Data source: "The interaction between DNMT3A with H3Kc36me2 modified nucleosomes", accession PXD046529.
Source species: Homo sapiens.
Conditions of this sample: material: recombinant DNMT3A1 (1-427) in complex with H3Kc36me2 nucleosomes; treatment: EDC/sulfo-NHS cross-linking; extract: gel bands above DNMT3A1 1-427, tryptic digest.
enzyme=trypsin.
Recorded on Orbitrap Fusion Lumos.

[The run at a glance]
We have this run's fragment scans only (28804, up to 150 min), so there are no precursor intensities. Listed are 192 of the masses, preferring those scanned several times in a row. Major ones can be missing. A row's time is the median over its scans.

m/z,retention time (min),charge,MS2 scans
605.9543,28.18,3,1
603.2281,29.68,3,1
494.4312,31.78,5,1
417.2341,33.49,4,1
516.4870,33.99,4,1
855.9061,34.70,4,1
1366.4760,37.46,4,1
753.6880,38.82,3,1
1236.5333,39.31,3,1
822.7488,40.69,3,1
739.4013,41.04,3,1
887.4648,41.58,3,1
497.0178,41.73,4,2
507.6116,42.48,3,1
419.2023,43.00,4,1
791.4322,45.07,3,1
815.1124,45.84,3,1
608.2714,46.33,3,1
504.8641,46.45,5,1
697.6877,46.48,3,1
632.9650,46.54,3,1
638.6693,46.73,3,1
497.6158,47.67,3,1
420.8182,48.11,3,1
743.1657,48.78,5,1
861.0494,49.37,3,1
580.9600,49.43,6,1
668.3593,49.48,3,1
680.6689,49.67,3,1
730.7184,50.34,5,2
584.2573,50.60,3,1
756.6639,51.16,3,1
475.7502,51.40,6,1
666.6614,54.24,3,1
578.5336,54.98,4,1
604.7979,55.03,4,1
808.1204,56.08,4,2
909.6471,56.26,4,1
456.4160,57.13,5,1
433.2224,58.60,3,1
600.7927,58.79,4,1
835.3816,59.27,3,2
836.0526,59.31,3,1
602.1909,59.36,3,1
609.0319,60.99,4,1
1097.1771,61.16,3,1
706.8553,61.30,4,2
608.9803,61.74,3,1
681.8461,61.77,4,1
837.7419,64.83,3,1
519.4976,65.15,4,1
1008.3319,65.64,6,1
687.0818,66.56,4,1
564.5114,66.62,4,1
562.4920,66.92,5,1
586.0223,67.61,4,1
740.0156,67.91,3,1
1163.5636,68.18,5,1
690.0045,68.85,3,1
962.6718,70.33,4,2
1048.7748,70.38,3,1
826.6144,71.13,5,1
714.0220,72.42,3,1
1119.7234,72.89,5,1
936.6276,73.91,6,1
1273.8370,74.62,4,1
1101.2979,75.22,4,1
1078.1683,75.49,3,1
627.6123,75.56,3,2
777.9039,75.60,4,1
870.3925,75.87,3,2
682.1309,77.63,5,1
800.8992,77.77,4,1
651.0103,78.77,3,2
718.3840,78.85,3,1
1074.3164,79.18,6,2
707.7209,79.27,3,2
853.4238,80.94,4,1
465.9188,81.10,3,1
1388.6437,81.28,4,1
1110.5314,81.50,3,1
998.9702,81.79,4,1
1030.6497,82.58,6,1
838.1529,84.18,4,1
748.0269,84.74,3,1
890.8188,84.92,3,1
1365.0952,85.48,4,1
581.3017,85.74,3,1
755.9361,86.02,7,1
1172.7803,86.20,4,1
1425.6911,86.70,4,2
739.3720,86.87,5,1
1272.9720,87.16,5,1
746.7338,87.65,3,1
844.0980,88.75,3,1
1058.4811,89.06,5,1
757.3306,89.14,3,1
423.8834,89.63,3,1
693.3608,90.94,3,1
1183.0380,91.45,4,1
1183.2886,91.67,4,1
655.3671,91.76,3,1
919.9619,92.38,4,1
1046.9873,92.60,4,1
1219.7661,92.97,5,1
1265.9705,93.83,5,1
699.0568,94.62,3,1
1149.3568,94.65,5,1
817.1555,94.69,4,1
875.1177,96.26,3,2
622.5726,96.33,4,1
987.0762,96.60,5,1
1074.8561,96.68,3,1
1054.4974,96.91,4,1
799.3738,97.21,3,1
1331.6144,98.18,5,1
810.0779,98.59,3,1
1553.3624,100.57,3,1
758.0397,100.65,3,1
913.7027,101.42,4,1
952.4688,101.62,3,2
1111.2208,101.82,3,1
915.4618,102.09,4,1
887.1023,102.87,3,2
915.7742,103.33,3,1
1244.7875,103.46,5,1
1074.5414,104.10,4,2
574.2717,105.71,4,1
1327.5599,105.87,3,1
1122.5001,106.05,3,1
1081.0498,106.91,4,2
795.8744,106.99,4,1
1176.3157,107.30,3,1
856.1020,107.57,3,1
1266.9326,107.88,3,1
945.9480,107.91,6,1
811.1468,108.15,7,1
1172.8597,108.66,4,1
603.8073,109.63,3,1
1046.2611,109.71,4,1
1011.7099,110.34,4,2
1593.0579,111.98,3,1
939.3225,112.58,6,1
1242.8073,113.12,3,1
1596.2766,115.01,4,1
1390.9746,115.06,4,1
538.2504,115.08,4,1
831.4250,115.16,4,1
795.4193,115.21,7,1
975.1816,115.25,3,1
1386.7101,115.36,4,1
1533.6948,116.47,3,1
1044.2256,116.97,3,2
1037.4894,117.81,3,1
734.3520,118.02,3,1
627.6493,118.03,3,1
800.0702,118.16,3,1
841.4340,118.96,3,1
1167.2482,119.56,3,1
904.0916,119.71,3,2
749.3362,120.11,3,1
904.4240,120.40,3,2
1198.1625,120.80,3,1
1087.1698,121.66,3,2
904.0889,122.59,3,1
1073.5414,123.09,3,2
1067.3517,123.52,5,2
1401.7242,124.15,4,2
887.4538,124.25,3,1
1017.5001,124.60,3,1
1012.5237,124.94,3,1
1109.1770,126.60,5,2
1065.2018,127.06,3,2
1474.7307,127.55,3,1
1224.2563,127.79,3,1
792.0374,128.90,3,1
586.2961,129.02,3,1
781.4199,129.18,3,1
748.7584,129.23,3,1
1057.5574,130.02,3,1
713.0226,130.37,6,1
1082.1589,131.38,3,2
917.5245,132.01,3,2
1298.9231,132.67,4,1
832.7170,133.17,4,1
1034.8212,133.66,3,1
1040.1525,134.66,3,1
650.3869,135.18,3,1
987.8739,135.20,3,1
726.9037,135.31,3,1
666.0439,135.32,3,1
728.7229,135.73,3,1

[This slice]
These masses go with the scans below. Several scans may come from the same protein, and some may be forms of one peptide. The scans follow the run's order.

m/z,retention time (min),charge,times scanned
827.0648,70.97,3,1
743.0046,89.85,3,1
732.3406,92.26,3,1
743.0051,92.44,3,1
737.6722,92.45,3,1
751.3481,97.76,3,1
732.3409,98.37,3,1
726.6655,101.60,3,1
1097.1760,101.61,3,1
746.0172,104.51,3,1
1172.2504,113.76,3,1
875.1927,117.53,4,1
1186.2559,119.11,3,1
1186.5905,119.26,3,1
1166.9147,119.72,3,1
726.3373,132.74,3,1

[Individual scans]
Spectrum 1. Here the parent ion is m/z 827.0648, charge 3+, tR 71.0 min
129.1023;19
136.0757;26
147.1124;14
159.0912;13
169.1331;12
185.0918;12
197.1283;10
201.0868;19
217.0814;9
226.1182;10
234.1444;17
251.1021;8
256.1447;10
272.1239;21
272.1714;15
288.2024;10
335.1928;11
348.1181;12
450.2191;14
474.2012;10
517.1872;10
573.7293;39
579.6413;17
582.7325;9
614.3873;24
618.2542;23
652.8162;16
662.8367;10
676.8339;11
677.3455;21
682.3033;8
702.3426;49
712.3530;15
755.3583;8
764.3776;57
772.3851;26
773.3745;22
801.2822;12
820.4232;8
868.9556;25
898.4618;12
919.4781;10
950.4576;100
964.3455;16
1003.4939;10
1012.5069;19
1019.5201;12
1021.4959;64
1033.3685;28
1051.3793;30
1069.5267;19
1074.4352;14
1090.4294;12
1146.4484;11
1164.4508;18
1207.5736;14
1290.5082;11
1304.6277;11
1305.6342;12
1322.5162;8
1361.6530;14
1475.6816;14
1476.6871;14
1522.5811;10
Candidate: NK[Acetyl]GETAM[Oxidation]TINGPWAWSNIDTSK, probability 85% / something else, probability 15%
Protein: Maltose/maltodextrin-binding periplasmic protein (malE, P0AEX9, Escherichia coli)
Fragment annotation: 129.1023 (y1-H2O) | 147.1124 (y1) | 159.0912 (immonium W) | 234.1444 (y2) | 335.1928 (y3) | 450.2191 (y4) | 652.8162 (y11++) | 677.3455 (y6) | 764.3776 (y7) | 950.4576 (y8) | 1021.4959 (y9) | 1207.5736 (y10) | 1304.6277 (y11) | 1305.6342 (y11 M+1) | 1361.6530 (y12) | 1475.6816 (y13) | 1476.6871 (y13 M+1)

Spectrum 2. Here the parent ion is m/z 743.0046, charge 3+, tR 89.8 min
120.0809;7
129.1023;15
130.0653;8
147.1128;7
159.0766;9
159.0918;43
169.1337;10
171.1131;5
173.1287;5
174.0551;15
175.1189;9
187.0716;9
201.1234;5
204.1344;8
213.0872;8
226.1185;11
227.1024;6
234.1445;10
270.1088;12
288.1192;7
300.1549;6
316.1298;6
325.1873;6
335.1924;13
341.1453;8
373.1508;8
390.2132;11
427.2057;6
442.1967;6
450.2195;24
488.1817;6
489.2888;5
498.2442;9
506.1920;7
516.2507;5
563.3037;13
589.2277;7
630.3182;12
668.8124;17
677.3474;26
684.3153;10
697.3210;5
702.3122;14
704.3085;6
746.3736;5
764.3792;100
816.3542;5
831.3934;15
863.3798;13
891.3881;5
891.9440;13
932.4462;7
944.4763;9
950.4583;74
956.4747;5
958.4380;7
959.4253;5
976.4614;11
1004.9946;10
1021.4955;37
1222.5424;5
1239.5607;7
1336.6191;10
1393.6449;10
Against scan 1, this peptide measures about 252.18 Da lighter. The peaks in common include scan 1's y1, y2, y3, y4, y6, y7, y8 and y9.
Candidate: GETAM[Oxidation]TINGPW[Dioxidation]AWSNIDTSK, probability 90%
Protein: Maltose/maltodextrin-binding periplasmic protein (malE, P0AEX9, Escherichia coli)
Fragment annotation: 129.1023 (y1-H2O) | 147.1128 (y1) | 159.0766 (a2) | 187.0716 (b2) | 234.1445 (y2) | 270.1088 (b3-H2O) | 288.1192 (b3) | 316.1298 (int. PW[Dioxidation]) | 335.1924 (y3) | 341.1453 (b4-H2O) | 373.1508 (int. GPW[Dioxidation]) | 442.1967 (b5-CH4SO) | 450.2195 (y4) | 488.1817 (b5-H2O) | 506.1920 (b5) | 563.3037 (y5) | 589.2277 (b6-H2O) | 668.8124 (y11++) | 677.3474 (y6) | 697.3210 (y12++) | 702.3122 (b7-H2O) | 746.3736 (y7-H2O) | 764.3792 (y7) | 816.3542 (b8-H2O) | 891.3881 (b9) | 932.4462 (y8-H2O) | 950.4583 (y8) | 1021.4955 (y9) | 1222.5424 (y10-NH3) | 1239.5607 (y10) | 1336.6191 (y11) | 1393.6449 (y12)

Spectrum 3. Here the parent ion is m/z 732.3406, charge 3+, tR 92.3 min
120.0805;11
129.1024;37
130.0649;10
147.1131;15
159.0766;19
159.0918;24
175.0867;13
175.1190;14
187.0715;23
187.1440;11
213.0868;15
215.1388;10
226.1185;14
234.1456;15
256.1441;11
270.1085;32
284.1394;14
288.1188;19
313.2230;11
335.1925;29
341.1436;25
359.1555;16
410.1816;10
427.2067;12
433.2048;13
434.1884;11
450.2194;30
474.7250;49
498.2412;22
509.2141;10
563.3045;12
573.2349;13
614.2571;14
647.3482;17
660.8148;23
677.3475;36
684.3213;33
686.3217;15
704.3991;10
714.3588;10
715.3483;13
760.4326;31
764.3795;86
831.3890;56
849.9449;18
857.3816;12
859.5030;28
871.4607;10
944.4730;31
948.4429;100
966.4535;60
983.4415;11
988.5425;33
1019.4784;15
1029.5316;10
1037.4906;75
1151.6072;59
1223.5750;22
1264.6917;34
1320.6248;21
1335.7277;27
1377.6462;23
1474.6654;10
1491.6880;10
Compared with scan 2, this peptide measures about 31.99 Da lighter. Recurring here: scan 2's b3, y1, y2, y3, y4, y5, y6 and y7.
Candidate: GETAMTINGPWAW[Oxidation]SNIDTSK, probability 90%
Protein: Maltose/maltodextrin-binding periplasmic protein (malE, P0AEX9, Escherichia coli)
Fragment annotation: 129.1024 (y1-H2O) | 147.1131 (y1) | 159.0766 (a2) | 187.0715 (b2) | 187.1440 (int. TI-CO) | 215.1388 (int. TI) | 234.1456 (y2) | 256.1441 (int. PW-CO) | 270.1085 (b3-H2O) | 284.1394 (int. PW) | 288.1188 (b3) | 335.1925 (y3) | 341.1436 (b4-H2O) | 359.1555 (b4) | 450.2194 (y4) | 474.7250 (y8-H2O++) | 563.3045 (y5) | 573.2349 (b6-H2O) | 660.8148 (y11++) | 677.3475 (y6) | 686.3217 (b7-H2O) | 764.3795 (y7) | 857.3816 (b9-H2O) | 948.4429 (y8-H2O) | 966.4535 (y8) | 1019.4784 (y9-H2O) | 1037.4906 (y9) | 1223.5750 (y10) | 1320.6248 (y11) | 1377.6462 (y12) | 1474.6654 (y13-NH3) | 1491.6880 (y13)

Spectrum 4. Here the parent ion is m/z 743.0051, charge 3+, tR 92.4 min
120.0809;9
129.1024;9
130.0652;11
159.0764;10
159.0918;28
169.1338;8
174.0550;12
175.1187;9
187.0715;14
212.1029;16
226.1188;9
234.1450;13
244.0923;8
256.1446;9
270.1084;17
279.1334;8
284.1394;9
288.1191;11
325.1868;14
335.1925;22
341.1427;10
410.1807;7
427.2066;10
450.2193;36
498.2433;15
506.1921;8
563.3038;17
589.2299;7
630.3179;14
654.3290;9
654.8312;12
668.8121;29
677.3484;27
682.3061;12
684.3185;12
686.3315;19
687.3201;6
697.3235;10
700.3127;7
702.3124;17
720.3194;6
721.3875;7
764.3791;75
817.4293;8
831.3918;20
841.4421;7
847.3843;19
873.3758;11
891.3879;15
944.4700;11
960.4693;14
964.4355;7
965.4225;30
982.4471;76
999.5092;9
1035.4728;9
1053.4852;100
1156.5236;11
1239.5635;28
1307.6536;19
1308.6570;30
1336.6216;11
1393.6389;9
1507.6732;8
The same precursor as scan 2, but 3 min later. A modification may sit on another residue here, which would move the fragments between the two sites. The peaks in common include scan 2's y5, y6, y7, y10, y11, y11++, y12 and y12++.
Candidate: GETAM[Oxidation]TINGPWAW[Dioxidation]SNIDTSK, probability 90%
Protein: Maltose/maltodextrin-binding periplasmic protein (malE, P0AEX9, Escherichia coli)
Fragment annotation: 129.1024 (y1-H2O) | 159.0764 (a2) | 187.0715 (b2) | 234.1450 (y2) | 256.1446 (int. PW-CO) | 270.1084 (b3-H2O) | 284.1394 (int. PW) | 288.1191 (b3) | 335.1925 (y3) | 341.1427 (b4-H2O) | 450.2193 (y4) | 506.1921 (b5) | 563.3038 (y5) | 589.2299 (b6-H2O) | 668.8121 (y11++) | 677.3484 (y6) | 697.3235 (y12++) | 702.3124 (b7-H2O) | 720.3194 (b7) | 764.3791 (y7) | 873.3758 (b9-H2O) | 891.3879 (b9) | 964.4355 (y8-H2O) | 965.4225 (y8-NH3) | 982.4471 (y8) | 1035.4728 (y9-H2O) | 1053.4852 (y9) | 1239.5635 (y10) | 1336.6216 (y11) | 1393.6389 (y12) | 1507.6732 (y13)

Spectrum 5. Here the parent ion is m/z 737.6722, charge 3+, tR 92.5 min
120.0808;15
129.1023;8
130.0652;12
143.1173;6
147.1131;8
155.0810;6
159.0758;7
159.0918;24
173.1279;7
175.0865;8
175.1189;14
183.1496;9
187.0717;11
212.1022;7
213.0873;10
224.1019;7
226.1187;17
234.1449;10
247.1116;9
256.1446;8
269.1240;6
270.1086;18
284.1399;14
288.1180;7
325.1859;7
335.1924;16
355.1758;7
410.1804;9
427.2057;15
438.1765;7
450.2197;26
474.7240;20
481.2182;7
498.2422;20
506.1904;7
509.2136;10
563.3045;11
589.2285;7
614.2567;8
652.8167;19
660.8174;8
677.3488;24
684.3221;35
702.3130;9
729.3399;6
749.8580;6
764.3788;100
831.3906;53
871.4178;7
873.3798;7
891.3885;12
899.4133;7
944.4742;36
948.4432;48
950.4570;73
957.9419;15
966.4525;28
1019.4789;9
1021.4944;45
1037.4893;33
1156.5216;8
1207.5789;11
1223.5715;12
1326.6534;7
Candidate: GETAM[Oxidation]TINGPWAW[Oxidation]SNIDTSK, probability 40% / GETAM[Oxidation]TINGPW[Oxidation]AWSNIDTSK, probability 25% / GETAM[Oxidation]TINGP[Oxidation]WAWSNIDTSK, probability 5% / something else, probability 30%
Protein: Maltose/maltodextrin-binding periplasmic protein (malE, P0AEX9, Escherichia coli), if the peptide is right
Fragment annotation (first sequence): 129.1023 (y1-H2O) | 147.1131 (y1) | 155.0810 (int. GP) | 159.0758 (a2) | 187.0717 (b2) | 234.1449 (y2) | 256.1446 (int. PW-CO) | 269.1240 (int. NGP) | 270.1086 (b3-H2O) | 284.1399 (int. PW) | 288.1180 (b3) | 335.1924 (y3) | 355.1758 (int. PWA) | 450.2197 (y4) | 474.7240 (y8-H2O++) | 506.1904 (b5) | 563.3045 (y5) | 589.2285 (b6-H2O) | 660.8174 (y11++) | 677.3488 (y6) | 702.3130 (b7-H2O) | 764.3788 (y7) | 873.3798 (b9-H2O) | 891.3885 (b9) | 948.4432 (y8-H2O) | 966.4525 (y8) | 1019.4789 (y9-H2O) | 1037.4893 (y9) | 1223.5715 (y10)

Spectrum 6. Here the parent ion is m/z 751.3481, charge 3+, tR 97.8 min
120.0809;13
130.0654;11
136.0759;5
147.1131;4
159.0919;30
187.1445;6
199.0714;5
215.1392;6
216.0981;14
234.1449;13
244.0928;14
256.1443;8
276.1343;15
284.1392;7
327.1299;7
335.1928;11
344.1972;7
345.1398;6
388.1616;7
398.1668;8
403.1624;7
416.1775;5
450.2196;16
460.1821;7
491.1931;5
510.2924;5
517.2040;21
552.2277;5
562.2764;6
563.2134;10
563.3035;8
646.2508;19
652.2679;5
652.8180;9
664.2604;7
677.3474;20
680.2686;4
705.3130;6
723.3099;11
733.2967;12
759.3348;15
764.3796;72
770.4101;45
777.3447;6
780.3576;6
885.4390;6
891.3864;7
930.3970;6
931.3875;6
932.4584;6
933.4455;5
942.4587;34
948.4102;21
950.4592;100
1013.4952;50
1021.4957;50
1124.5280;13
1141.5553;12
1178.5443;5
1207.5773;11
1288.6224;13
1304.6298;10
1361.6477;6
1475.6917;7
Candidate: GE[Carbamidomethyl]TAM[Oxidation]TINGPWAWSNIDTSK, probability 50% / [Carbamidomethyl]-GETAM[Oxidation]TINGPWAWSNIDTSK, probability 20% / something else, probability 30%
Protein: Maltose/maltodextrin-binding periplasmic protein (malE, P0AEX9, Escherichia coli), if the peptide is right
Fragment annotation (first sequence): 147.1131 (y1) | 187.1445 (int. TI-CO) | 215.1392 (int. TI) | 216.0981 (a2) | 234.1449 (y2) | 244.0928 (b2) | 256.1443 (int. PW-CO) | 284.1392 (int. PW) | 327.1299 (b3-H2O) | 335.1928 (y3) | 345.1398 (b3) | 388.1616 (int. WSN) | 398.1668 (b4-H2O) | 416.1775 (b4) | 450.2196 (y4) | 563.2134 (b5) | 563.3035 (y5) | 646.2508 (b6-H2O) | 652.8180 (y11++) | 664.2604 (b6) | 677.3474 (y6) | 759.3348 (b7-H2O) | 764.3796 (y7) | 777.3447 (b7) | 891.3864 (b8) | 930.3970 (b9-H2O) | 931.3875 (b9-NH3) | 948.4102 (b9) | 950.4592 (y8) | 1021.4957 (y9) | 1207.5773 (y10) | 1304.6298 (y11) | 1361.6477 (y12) | 1475.6917 (y13)

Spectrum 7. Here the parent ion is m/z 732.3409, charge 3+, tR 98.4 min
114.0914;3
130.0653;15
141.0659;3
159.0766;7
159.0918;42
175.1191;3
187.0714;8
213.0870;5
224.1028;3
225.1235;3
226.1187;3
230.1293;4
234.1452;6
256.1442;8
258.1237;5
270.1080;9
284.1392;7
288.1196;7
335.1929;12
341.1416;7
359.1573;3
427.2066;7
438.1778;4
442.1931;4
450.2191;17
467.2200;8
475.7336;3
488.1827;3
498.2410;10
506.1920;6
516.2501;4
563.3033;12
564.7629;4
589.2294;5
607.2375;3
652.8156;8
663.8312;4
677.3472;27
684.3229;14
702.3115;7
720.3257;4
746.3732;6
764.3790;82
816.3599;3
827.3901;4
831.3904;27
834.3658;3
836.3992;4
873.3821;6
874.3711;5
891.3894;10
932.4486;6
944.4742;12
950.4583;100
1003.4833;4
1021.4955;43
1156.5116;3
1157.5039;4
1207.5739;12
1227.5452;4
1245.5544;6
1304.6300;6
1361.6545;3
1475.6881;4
Same precursor as scan 3, but 6 min later. A modification may sit on another residue here, which would move the fragments between the two sites. Shared peaks include that scan's b3, b4, y2, y3, y4, y5, y6 and y7.
Candidate: GETAM[Oxidation]TINGPWAWSNIDTSK, probability 99%
Protein: Maltose/maltodextrin-binding periplasmic protein (malE, P0AEX9, Escherichia coli)
Fragment annotation: 159.0766 (a2) | 187.0714 (b2) | 230.1293 (int. WA-CO) | 234.1452 (y2) | 256.1442 (int. PW-CO) | 258.1237 (int. WA) | 270.1080 (b3-H2O) | 284.1392 (int. PW) | 288.1196 (b3) | 335.1929 (y3) | 359.1573 (b4) | 442.1931 (b5-CH4SO) | 450.2191 (y4) | 467.2200 (y8-NH3++) | 475.7336 (y8++) | 488.1827 (b5-H2O) | 506.1920 (b5) | 563.3033 (y5) | 589.2294 (b6-H2O) | 607.2375 (b6) | 652.8156 (y11++) | 677.3472 (y6) | 702.3115 (b7-H2O) | 720.3257 (b7) | 746.3732 (y7-H2O) | 764.3790 (y7) | 816.3599 (b8-H2O) | 827.3901 (b9-CH4SO) | 834.3658 (b8) | 873.3821 (b9-H2O) | 891.3894 (b9) | 932.4486 (y8-H2O) | 950.4583 (y8) | 1003.4833 (y9-H2O) | 1021.4955 (y9) | 1156.5116 (b11-H2O) | 1157.5039 (b11-NH3) | 1207.5739 (y10) | 1227.5452 (b12-H2O) | 1245.5544 (b12) | 1304.6300 (y11) | 1361.6545 (y12) | 1475.6881 (y13)

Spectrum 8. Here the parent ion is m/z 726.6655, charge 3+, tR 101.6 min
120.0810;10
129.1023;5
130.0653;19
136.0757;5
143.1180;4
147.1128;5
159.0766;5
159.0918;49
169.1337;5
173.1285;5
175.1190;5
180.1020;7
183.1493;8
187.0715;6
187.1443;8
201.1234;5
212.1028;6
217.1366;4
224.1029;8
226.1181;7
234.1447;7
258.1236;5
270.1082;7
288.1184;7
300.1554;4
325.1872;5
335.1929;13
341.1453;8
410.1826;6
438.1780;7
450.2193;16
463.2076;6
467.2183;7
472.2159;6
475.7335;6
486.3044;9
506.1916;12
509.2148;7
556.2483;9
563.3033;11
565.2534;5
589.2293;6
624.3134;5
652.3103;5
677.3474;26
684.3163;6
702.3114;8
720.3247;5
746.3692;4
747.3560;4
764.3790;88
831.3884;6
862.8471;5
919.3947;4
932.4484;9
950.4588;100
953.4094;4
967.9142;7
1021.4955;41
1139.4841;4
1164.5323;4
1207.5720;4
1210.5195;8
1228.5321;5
Against scan 3, this peptide measures about 17.03 Da lighter. Shared peaks include that scan's b3, y1, y2, y3, y4, y5, y6 and y7.
Candidate: GETAM[Oxidation]TIN[Ammonia-loss]GPWAWSNIDTSK, probability 70% / something else, probability 30%
Protein: Maltose/maltodextrin-binding periplasmic protein (malE, P0AEX9, Escherichia coli), if the peptide is right
Fragment annotation: 129.1023 (y1-H2O) | 147.1128 (y1) | 159.0766 (a2) | 187.0715 (b2) | 234.1447 (y2) | 258.1236 (int. WA) | 270.1082 (b3-H2O) | 288.1184 (b3) | 335.1929 (y3) | 341.1453 (b4-H2O) | 438.1780 (int. N[Ammonia-loss]GPW) | 450.2193 (y4) | 467.2183 (y8-NH3++) | 475.7335 (y8++) | 506.1916 (b5) | 563.3033 (y5) | 589.2293 (b6-H2O) | 677.3474 (y6) | 702.3114 (b7-H2O) | 720.3247 (b7) | 746.3692 (y7-H2O) | 747.3560 (y7-NH3) | 764.3790 (y7) | 932.4484 (y8-H2O) | 950.4588 (y8) | 953.4094 (b10-H2O) | 1021.4955 (y9) | 1139.4841 (b11-H2O) | 1164.5323 (b12-CH4SO) | 1207.5720 (y10) | 1210.5195 (b12-H2O) | 1228.5321 (b12)

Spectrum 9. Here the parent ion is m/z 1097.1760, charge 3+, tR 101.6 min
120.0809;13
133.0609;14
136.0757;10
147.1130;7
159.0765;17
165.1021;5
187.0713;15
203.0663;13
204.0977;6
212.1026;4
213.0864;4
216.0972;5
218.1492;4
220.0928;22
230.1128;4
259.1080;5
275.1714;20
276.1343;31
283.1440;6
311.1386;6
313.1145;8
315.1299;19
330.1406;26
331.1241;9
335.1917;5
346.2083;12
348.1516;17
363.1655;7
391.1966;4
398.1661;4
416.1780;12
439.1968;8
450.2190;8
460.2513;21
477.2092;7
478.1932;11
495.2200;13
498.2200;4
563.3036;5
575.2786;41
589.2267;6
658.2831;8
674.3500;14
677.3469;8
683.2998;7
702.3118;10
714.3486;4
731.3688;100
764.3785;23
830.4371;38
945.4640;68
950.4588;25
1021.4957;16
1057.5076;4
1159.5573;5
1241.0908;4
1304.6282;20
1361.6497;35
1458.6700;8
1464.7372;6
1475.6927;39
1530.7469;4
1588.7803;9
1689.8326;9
Relative to scan 7, the neutral mass is about 1094.51 Da heavier. Shared peaks include scan 7's y5, y6, y7, y8, y9, y11, y12 and y13.
Candidate: YSIAEAAFNKGETAM[Oxidation]TINGPWAWSNIDTSK, probability 90%
Protein: Maltose/maltodextrin-binding periplasmic protein (malE, P0AEX9, Escherichia coli)
Fragment annotation: 120.0809 (immonium F) | 136.0757 (immonium Y) | 147.1130 (y1) | 335.1917 (y3) | 450.2190 (y4) | 563.3036 (y5) | 677.3469 (y6) | 764.3785 (y7) | 950.4588 (y8) | 1021.4957 (y9) | 1304.6282 (y11) | 1361.6497 (y12) | 1458.6700 (y13-NH3) | 1475.6927 (y13) | 1588.7803 (y14) | 1689.8326 (y15)

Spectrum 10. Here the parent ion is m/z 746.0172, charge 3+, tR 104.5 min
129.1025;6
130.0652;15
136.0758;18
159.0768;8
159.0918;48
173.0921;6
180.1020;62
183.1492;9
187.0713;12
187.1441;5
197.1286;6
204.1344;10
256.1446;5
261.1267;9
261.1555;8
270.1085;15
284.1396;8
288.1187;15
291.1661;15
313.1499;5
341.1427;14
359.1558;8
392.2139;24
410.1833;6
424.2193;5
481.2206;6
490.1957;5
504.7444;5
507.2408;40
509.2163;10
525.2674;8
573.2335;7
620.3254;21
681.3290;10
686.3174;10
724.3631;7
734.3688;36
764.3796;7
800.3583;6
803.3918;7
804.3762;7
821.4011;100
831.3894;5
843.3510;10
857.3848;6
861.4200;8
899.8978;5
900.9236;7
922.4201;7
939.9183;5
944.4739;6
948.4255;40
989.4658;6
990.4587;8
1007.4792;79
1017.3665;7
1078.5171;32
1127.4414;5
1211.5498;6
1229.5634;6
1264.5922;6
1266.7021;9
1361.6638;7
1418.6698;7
Candidate: no confident match

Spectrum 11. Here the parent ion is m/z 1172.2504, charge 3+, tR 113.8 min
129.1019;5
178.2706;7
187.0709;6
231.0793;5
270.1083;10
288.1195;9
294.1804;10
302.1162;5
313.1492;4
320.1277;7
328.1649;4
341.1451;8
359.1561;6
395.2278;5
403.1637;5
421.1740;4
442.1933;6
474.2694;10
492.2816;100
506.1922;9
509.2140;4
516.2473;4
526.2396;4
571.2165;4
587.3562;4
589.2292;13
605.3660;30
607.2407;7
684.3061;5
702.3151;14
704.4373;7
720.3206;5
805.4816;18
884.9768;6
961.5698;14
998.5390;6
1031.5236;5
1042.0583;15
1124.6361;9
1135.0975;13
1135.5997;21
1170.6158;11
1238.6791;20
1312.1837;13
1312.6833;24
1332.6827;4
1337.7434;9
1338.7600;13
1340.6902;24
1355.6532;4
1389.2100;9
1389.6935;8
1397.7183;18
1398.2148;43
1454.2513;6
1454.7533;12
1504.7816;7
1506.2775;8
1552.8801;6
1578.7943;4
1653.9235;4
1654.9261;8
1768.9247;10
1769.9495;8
Candidate: GETAM[Oxidation]TINGPWAWSNIDTSKVNYGVTVLPTFK with an M+1 precursor, probability 95%
Protein: Maltose/maltodextrin-binding periplasmic protein (malE, P0AEX9, Escherichia coli)
Fragment annotation: 129.1019 (y1-H2O) | 187.0709 (b2) | 270.1083 (b3-H2O) | 288.1195 (b3) | 294.1804 (y2) | 302.1162 (int. TAM[Oxidation]-H2O) | 320.1277 (int. TAM[Oxidation]) | 341.1451 (b4-H2O) | 359.1561 (b4) | 395.2278 (y3) | 421.1740 (int. TAM[Oxidation]T) | 442.1933 (b5-CH4SO) | 474.2694 (y4-H2O) | 492.2816 (y4) | 506.1922 (b5) | 587.3562 (y5-H2O) | 589.2292 (b6-H2O) | 605.3660 (y5) | 607.2407 (b6) | 702.3151 (b7-H2O) | 704.4373 (y6) | 720.3206 (b7) | 805.4816 (y7) | 884.9768 (y16++) | 961.5698 (y9) | 998.5390 (y18++) | 1042.0583 (y19++) | 1124.6361 (y10) | 1135.0975 (y20++) | 1135.5997 (y20++ M+1) | 1170.6158 (y21++) | 1238.6791 (y11) | 1312.1837 (y23++) | 1312.6833 (y23++ M+1) | 1337.7434 (y12) | 1340.6902 (y24++) | 1389.2100 (y25-NH3++) | 1397.7183 (y25++) | 1398.2148 (y25++ M+1) | 1454.2513 (y26++) | 1454.7533 (y26++ M+1) | 1504.7816 (y27++) | 1552.8801 (y14) | 1653.9235 (y15) | 1654.9261 (y15 M+1)

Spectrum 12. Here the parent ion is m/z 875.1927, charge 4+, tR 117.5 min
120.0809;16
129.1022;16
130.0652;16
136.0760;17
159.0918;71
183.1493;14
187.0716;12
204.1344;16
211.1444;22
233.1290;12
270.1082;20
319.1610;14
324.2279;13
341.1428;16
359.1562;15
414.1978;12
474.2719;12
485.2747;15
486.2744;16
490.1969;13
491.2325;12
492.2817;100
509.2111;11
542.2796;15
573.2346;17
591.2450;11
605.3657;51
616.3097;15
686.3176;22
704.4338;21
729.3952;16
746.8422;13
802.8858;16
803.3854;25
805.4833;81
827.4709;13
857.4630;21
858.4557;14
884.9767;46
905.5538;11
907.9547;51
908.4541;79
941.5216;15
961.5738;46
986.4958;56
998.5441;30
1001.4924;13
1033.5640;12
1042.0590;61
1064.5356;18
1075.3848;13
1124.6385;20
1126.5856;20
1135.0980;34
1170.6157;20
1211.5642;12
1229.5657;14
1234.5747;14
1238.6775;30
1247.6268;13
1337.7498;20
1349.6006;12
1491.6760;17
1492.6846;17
Candidate: GETAMTINGPWAWSNIDTSKVNYGVTVLPTFK, probability 99%
Protein: Maltose/maltodextrin-binding periplasmic protein (malE, P0AEX9, Escherichia coli)
Fragment annotation: 120.0809 (immonium F) | 129.1022 (y1-H2O) | 136.0760 (immonium Y) | 159.0918 (immonium W) | 183.1493 (int. LP-CO) | 187.0716 (b2) | 211.1444 (int. LP) | 270.1082 (b3-H2O) | 341.1428 (b4-H2O) | 359.1562 (b4) | 474.2719 (y4-H2O) | 490.1969 (b5) | 492.2817 (y4) | 573.2346 (b6-H2O) | 591.2450 (b6) | 605.3657 (y5) | 686.3176 (b7-H2O) | 704.4338 (y6) | 805.4833 (y7) | 827.4709 (y15++) | 884.9767 (y16++) | 941.5216 (y17++) | 961.5738 (y9) | 998.5441 (y18++) | 1042.0590 (y19++) | 1124.6385 (y10) | 1126.5856 (y20-NH3++) | 1135.0980 (y20++) | 1170.6157 (y21++) | 1211.5642 (b12-H2O) | 1229.5657 (b12) | 1238.6775 (y11) | 1337.7498 (y12)

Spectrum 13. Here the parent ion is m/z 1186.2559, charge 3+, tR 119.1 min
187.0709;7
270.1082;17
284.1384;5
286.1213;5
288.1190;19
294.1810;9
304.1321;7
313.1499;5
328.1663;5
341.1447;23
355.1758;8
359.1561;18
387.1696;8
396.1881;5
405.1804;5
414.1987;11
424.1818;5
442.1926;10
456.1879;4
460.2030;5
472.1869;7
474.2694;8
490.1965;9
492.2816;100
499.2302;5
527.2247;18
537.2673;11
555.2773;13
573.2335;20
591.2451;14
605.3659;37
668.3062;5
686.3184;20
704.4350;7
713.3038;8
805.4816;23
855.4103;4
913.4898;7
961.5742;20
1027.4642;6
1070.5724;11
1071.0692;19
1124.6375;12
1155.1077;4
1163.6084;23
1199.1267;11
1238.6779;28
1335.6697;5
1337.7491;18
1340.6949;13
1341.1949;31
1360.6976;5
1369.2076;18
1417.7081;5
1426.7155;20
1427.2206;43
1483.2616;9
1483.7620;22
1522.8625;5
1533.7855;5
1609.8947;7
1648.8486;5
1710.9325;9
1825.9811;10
Candidate: GETAMTINGPW[Oxidation]AWSNIDTSK[Acetyl]VNYGVTVLPTFK with an M+1 precursor, probability 45% / GETAMTINGPWAW[Oxidation]SNIDTSK[Acetyl]VNYGVTVLPTFK with an M+1 precursor, probability 45% / GETAMTINGP[Oxidation]WAWSNIDTSK[Acetyl]VNYGVTVLPTFK with an M+1 precursor, probability 10%
Protein: Maltose/maltodextrin-binding periplasmic protein (malE, P0AEX9, Escherichia coli)
Fragment annotation (first sequence): 187.0709 (b2) | 270.1082 (b3-H2O) | 286.1213 (int. TAM-H2O) | 288.1190 (b3) | 294.1810 (y2) | 304.1321 (int. TAM) | 341.1447 (b4-H2O) | 359.1561 (b4) | 405.1804 (int. TAMT) | 472.1869 (b5-H2O) | 474.2694 (y4-H2O) | 490.1965 (b5) | 492.2816 (y4) | 573.2335 (b6-H2O) | 591.2451 (b6) | 605.3659 (y5) | 686.3184 (b7-H2O) | 704.4350 (y6) | 805.4816 (y7) | 961.5742 (y9) | 1124.6375 (y10) | 1238.6779 (y11) | 1337.7491 (y12) | 1341.1949 (y23++) | 1360.6976 (y24-H2O++) | 1417.7081 (y25-H2O++) | 1426.7155 (y25++) | 1427.2206 (y25++ M+1) | 1483.2616 (y26++) | 1483.7620 (y26++ M+1) | 1533.7855 (y27++)

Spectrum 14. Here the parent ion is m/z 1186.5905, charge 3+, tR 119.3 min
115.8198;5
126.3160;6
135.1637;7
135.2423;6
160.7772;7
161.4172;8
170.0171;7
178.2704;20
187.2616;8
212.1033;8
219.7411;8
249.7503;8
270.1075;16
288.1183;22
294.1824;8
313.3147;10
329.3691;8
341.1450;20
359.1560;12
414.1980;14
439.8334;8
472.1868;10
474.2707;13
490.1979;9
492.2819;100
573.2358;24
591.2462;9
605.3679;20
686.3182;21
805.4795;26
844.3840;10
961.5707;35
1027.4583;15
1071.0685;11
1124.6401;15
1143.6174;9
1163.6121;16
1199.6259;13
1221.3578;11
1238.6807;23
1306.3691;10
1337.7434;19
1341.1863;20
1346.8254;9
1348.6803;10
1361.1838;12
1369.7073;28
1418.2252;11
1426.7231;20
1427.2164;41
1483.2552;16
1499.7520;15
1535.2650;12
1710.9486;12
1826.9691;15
Candidate: GETAMTINGPWAW[Oxidation]SNIDTSK[Acetyl]VNYGVTVLPTFK with an M+2 precursor, probability 55% / GETAMTINGPW[Oxidation]AWSNIDTSK[Acetyl]VNYGVTVLPTFK with an M+2 precursor, probability 35% / GETAMTINGP[Oxidation]WAWSNIDTSK[Acetyl]VNYGVTVLPTFK with an M+2 precursor, probability 10%
Protein: Maltose/maltodextrin-binding periplasmic protein (malE, P0AEX9, Escherichia coli)
Fragment annotation (first sequence): 270.1075 (b3-H2O) | 288.1183 (b3) | 294.1824 (y2) | 341.1450 (b4-H2O) | 359.1560 (b4) | 472.1868 (b5-H2O) | 474.2707 (y4-H2O) | 490.1979 (b5) | 492.2819 (y4) | 573.2358 (b6-H2O) | 591.2462 (b6) | 605.3679 (y5) | 686.3182 (b7-H2O) | 805.4795 (y7) | 961.5707 (y9) | 1124.6401 (y10) | 1199.6259 (y21++) | 1238.6807 (y11) | 1337.7434 (y12) | 1341.1863 (y23++) | 1361.1838 (y24-NH3++) | 1369.7073 (y24++) | 1418.2252 (y25-NH3++) | 1426.7231 (y25++) | 1427.2164 (y25++ M+1) | 1483.2552 (y26++)

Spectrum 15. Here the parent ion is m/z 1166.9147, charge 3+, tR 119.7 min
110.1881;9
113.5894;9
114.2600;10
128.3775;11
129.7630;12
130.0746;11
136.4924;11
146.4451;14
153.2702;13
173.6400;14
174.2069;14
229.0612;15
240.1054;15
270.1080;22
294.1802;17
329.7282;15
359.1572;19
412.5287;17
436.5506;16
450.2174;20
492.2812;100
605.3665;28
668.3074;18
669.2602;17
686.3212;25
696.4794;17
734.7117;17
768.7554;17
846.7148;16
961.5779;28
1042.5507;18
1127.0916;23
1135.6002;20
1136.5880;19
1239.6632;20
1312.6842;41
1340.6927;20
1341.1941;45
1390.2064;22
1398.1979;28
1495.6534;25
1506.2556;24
Against scan 12, this peptide measures about 0.98 Da heavier. Shared peaks include that scan's b4, y4, y5 and y9. Shifted by that mass, divided by the ion's charge: that scan's y11 to 1239.6632, y19++ to 1042.5507, y20++ to 1135.6002.
Candidate: GETAMTINGPWAWSNIDTSKVN[Deamidated]YGVTVLPTFK, probability 85% / something else, probability 15%
Protein: Maltose/maltodextrin-binding periplasmic protein (malE, P0AEX9, Escherichia coli)
Fragment annotation: 270.1080 (b3-H2O) | 294.1802 (y2) | 359.1572 (b4) | 492.2812 (y4) | 605.3665 (y5) | 686.3212 (b7-H2O) | 961.5779 (y9) | 1042.5507 (y19++) | 1127.0916 (y20-NH3++) | 1135.6002 (y20++) | 1239.6632 (y11) | 1312.6842 (y23++) | 1341.1941 (y24++) | 1398.1979 (y25++)

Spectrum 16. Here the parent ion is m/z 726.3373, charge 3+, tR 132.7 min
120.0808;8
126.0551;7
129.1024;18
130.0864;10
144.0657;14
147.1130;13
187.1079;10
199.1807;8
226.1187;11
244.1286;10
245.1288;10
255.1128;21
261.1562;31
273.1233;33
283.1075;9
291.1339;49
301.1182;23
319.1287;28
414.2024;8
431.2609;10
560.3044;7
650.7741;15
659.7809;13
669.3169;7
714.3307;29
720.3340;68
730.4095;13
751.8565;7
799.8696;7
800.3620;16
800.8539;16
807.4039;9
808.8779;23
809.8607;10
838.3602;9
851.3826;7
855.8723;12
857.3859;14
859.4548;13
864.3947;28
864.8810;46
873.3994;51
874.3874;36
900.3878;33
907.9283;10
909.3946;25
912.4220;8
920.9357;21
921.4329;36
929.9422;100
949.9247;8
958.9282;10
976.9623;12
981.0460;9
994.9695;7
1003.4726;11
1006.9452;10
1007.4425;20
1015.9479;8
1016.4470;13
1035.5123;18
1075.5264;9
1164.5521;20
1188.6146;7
Candidate: no reliable match

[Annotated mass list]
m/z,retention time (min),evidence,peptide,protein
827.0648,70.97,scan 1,NK[Acetyl]GETAM[Oxidation]TINGPWAWSNIDTSK,malE
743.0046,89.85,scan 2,GETAM[Oxidation]TINGPW[Dioxidation]AWSNIDTSK,malE
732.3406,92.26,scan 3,GETAMTINGPWAW[Oxidation]SNIDTSK,malE
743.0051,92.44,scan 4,GETAM[Oxidation]TINGPWAW[Dioxidation]SNIDTSK,malE
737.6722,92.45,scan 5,GETAM[Oxidation]TINGPWAW[Oxidation]SNIDTSK (only a guess),"malE, if the peptide is right"
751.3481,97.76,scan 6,GE[Carbamidomethyl]TAM[Oxidation]TINGPWAWSNIDTSK (only a guess),"malE, if the peptide is right"
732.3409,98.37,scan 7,GETAM[Oxidation]TINGPWAWSNIDTSK,malE
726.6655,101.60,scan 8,GETAM[Oxidation]TIN[Ammonia-loss]GPWAWSNIDTSK (uncertain),"malE, if the peptide is right"
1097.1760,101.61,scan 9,YSIAEAAFNKGETAM[Oxidation]TINGPWAWSNIDTSK,malE
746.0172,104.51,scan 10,unassigned,-
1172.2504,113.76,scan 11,GETAM[Oxidation]TINGPWAWSNIDTSKVNYGVTVLPTFK with an M+1 precursor,malE
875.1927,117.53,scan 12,GETAMTINGPWAWSNIDTSKVNYGVTVLPTFK,malE
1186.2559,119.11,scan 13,GETAMTINGPW[Oxidation]AWSNIDTSK[Acetyl]VNYGVTVLPTFK with an M+1 precursor (site uncertain),malE
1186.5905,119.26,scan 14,GETAMTINGPWAW[Oxidation]SNIDTSK[Acetyl]VNYGVTVLPTFK with an M+2 precursor (site uncertain),malE
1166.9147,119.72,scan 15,GETAMTINGPWAWSNIDTSKVN[Deamidated]YGVTVLPTFK,malE
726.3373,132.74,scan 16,unassigned,-

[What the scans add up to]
- Scans 1, 2, 3, 4, 7, 9, 11, 12, 13, 14 and 15: 4 peptides of Maltose/maltodextrin-binding periplasmic protein (malE, P0AEX9, Escherichia coli). These scans cover residues 236-277 of its 396 residues. Scans 5, 6 and 8 may belong here too.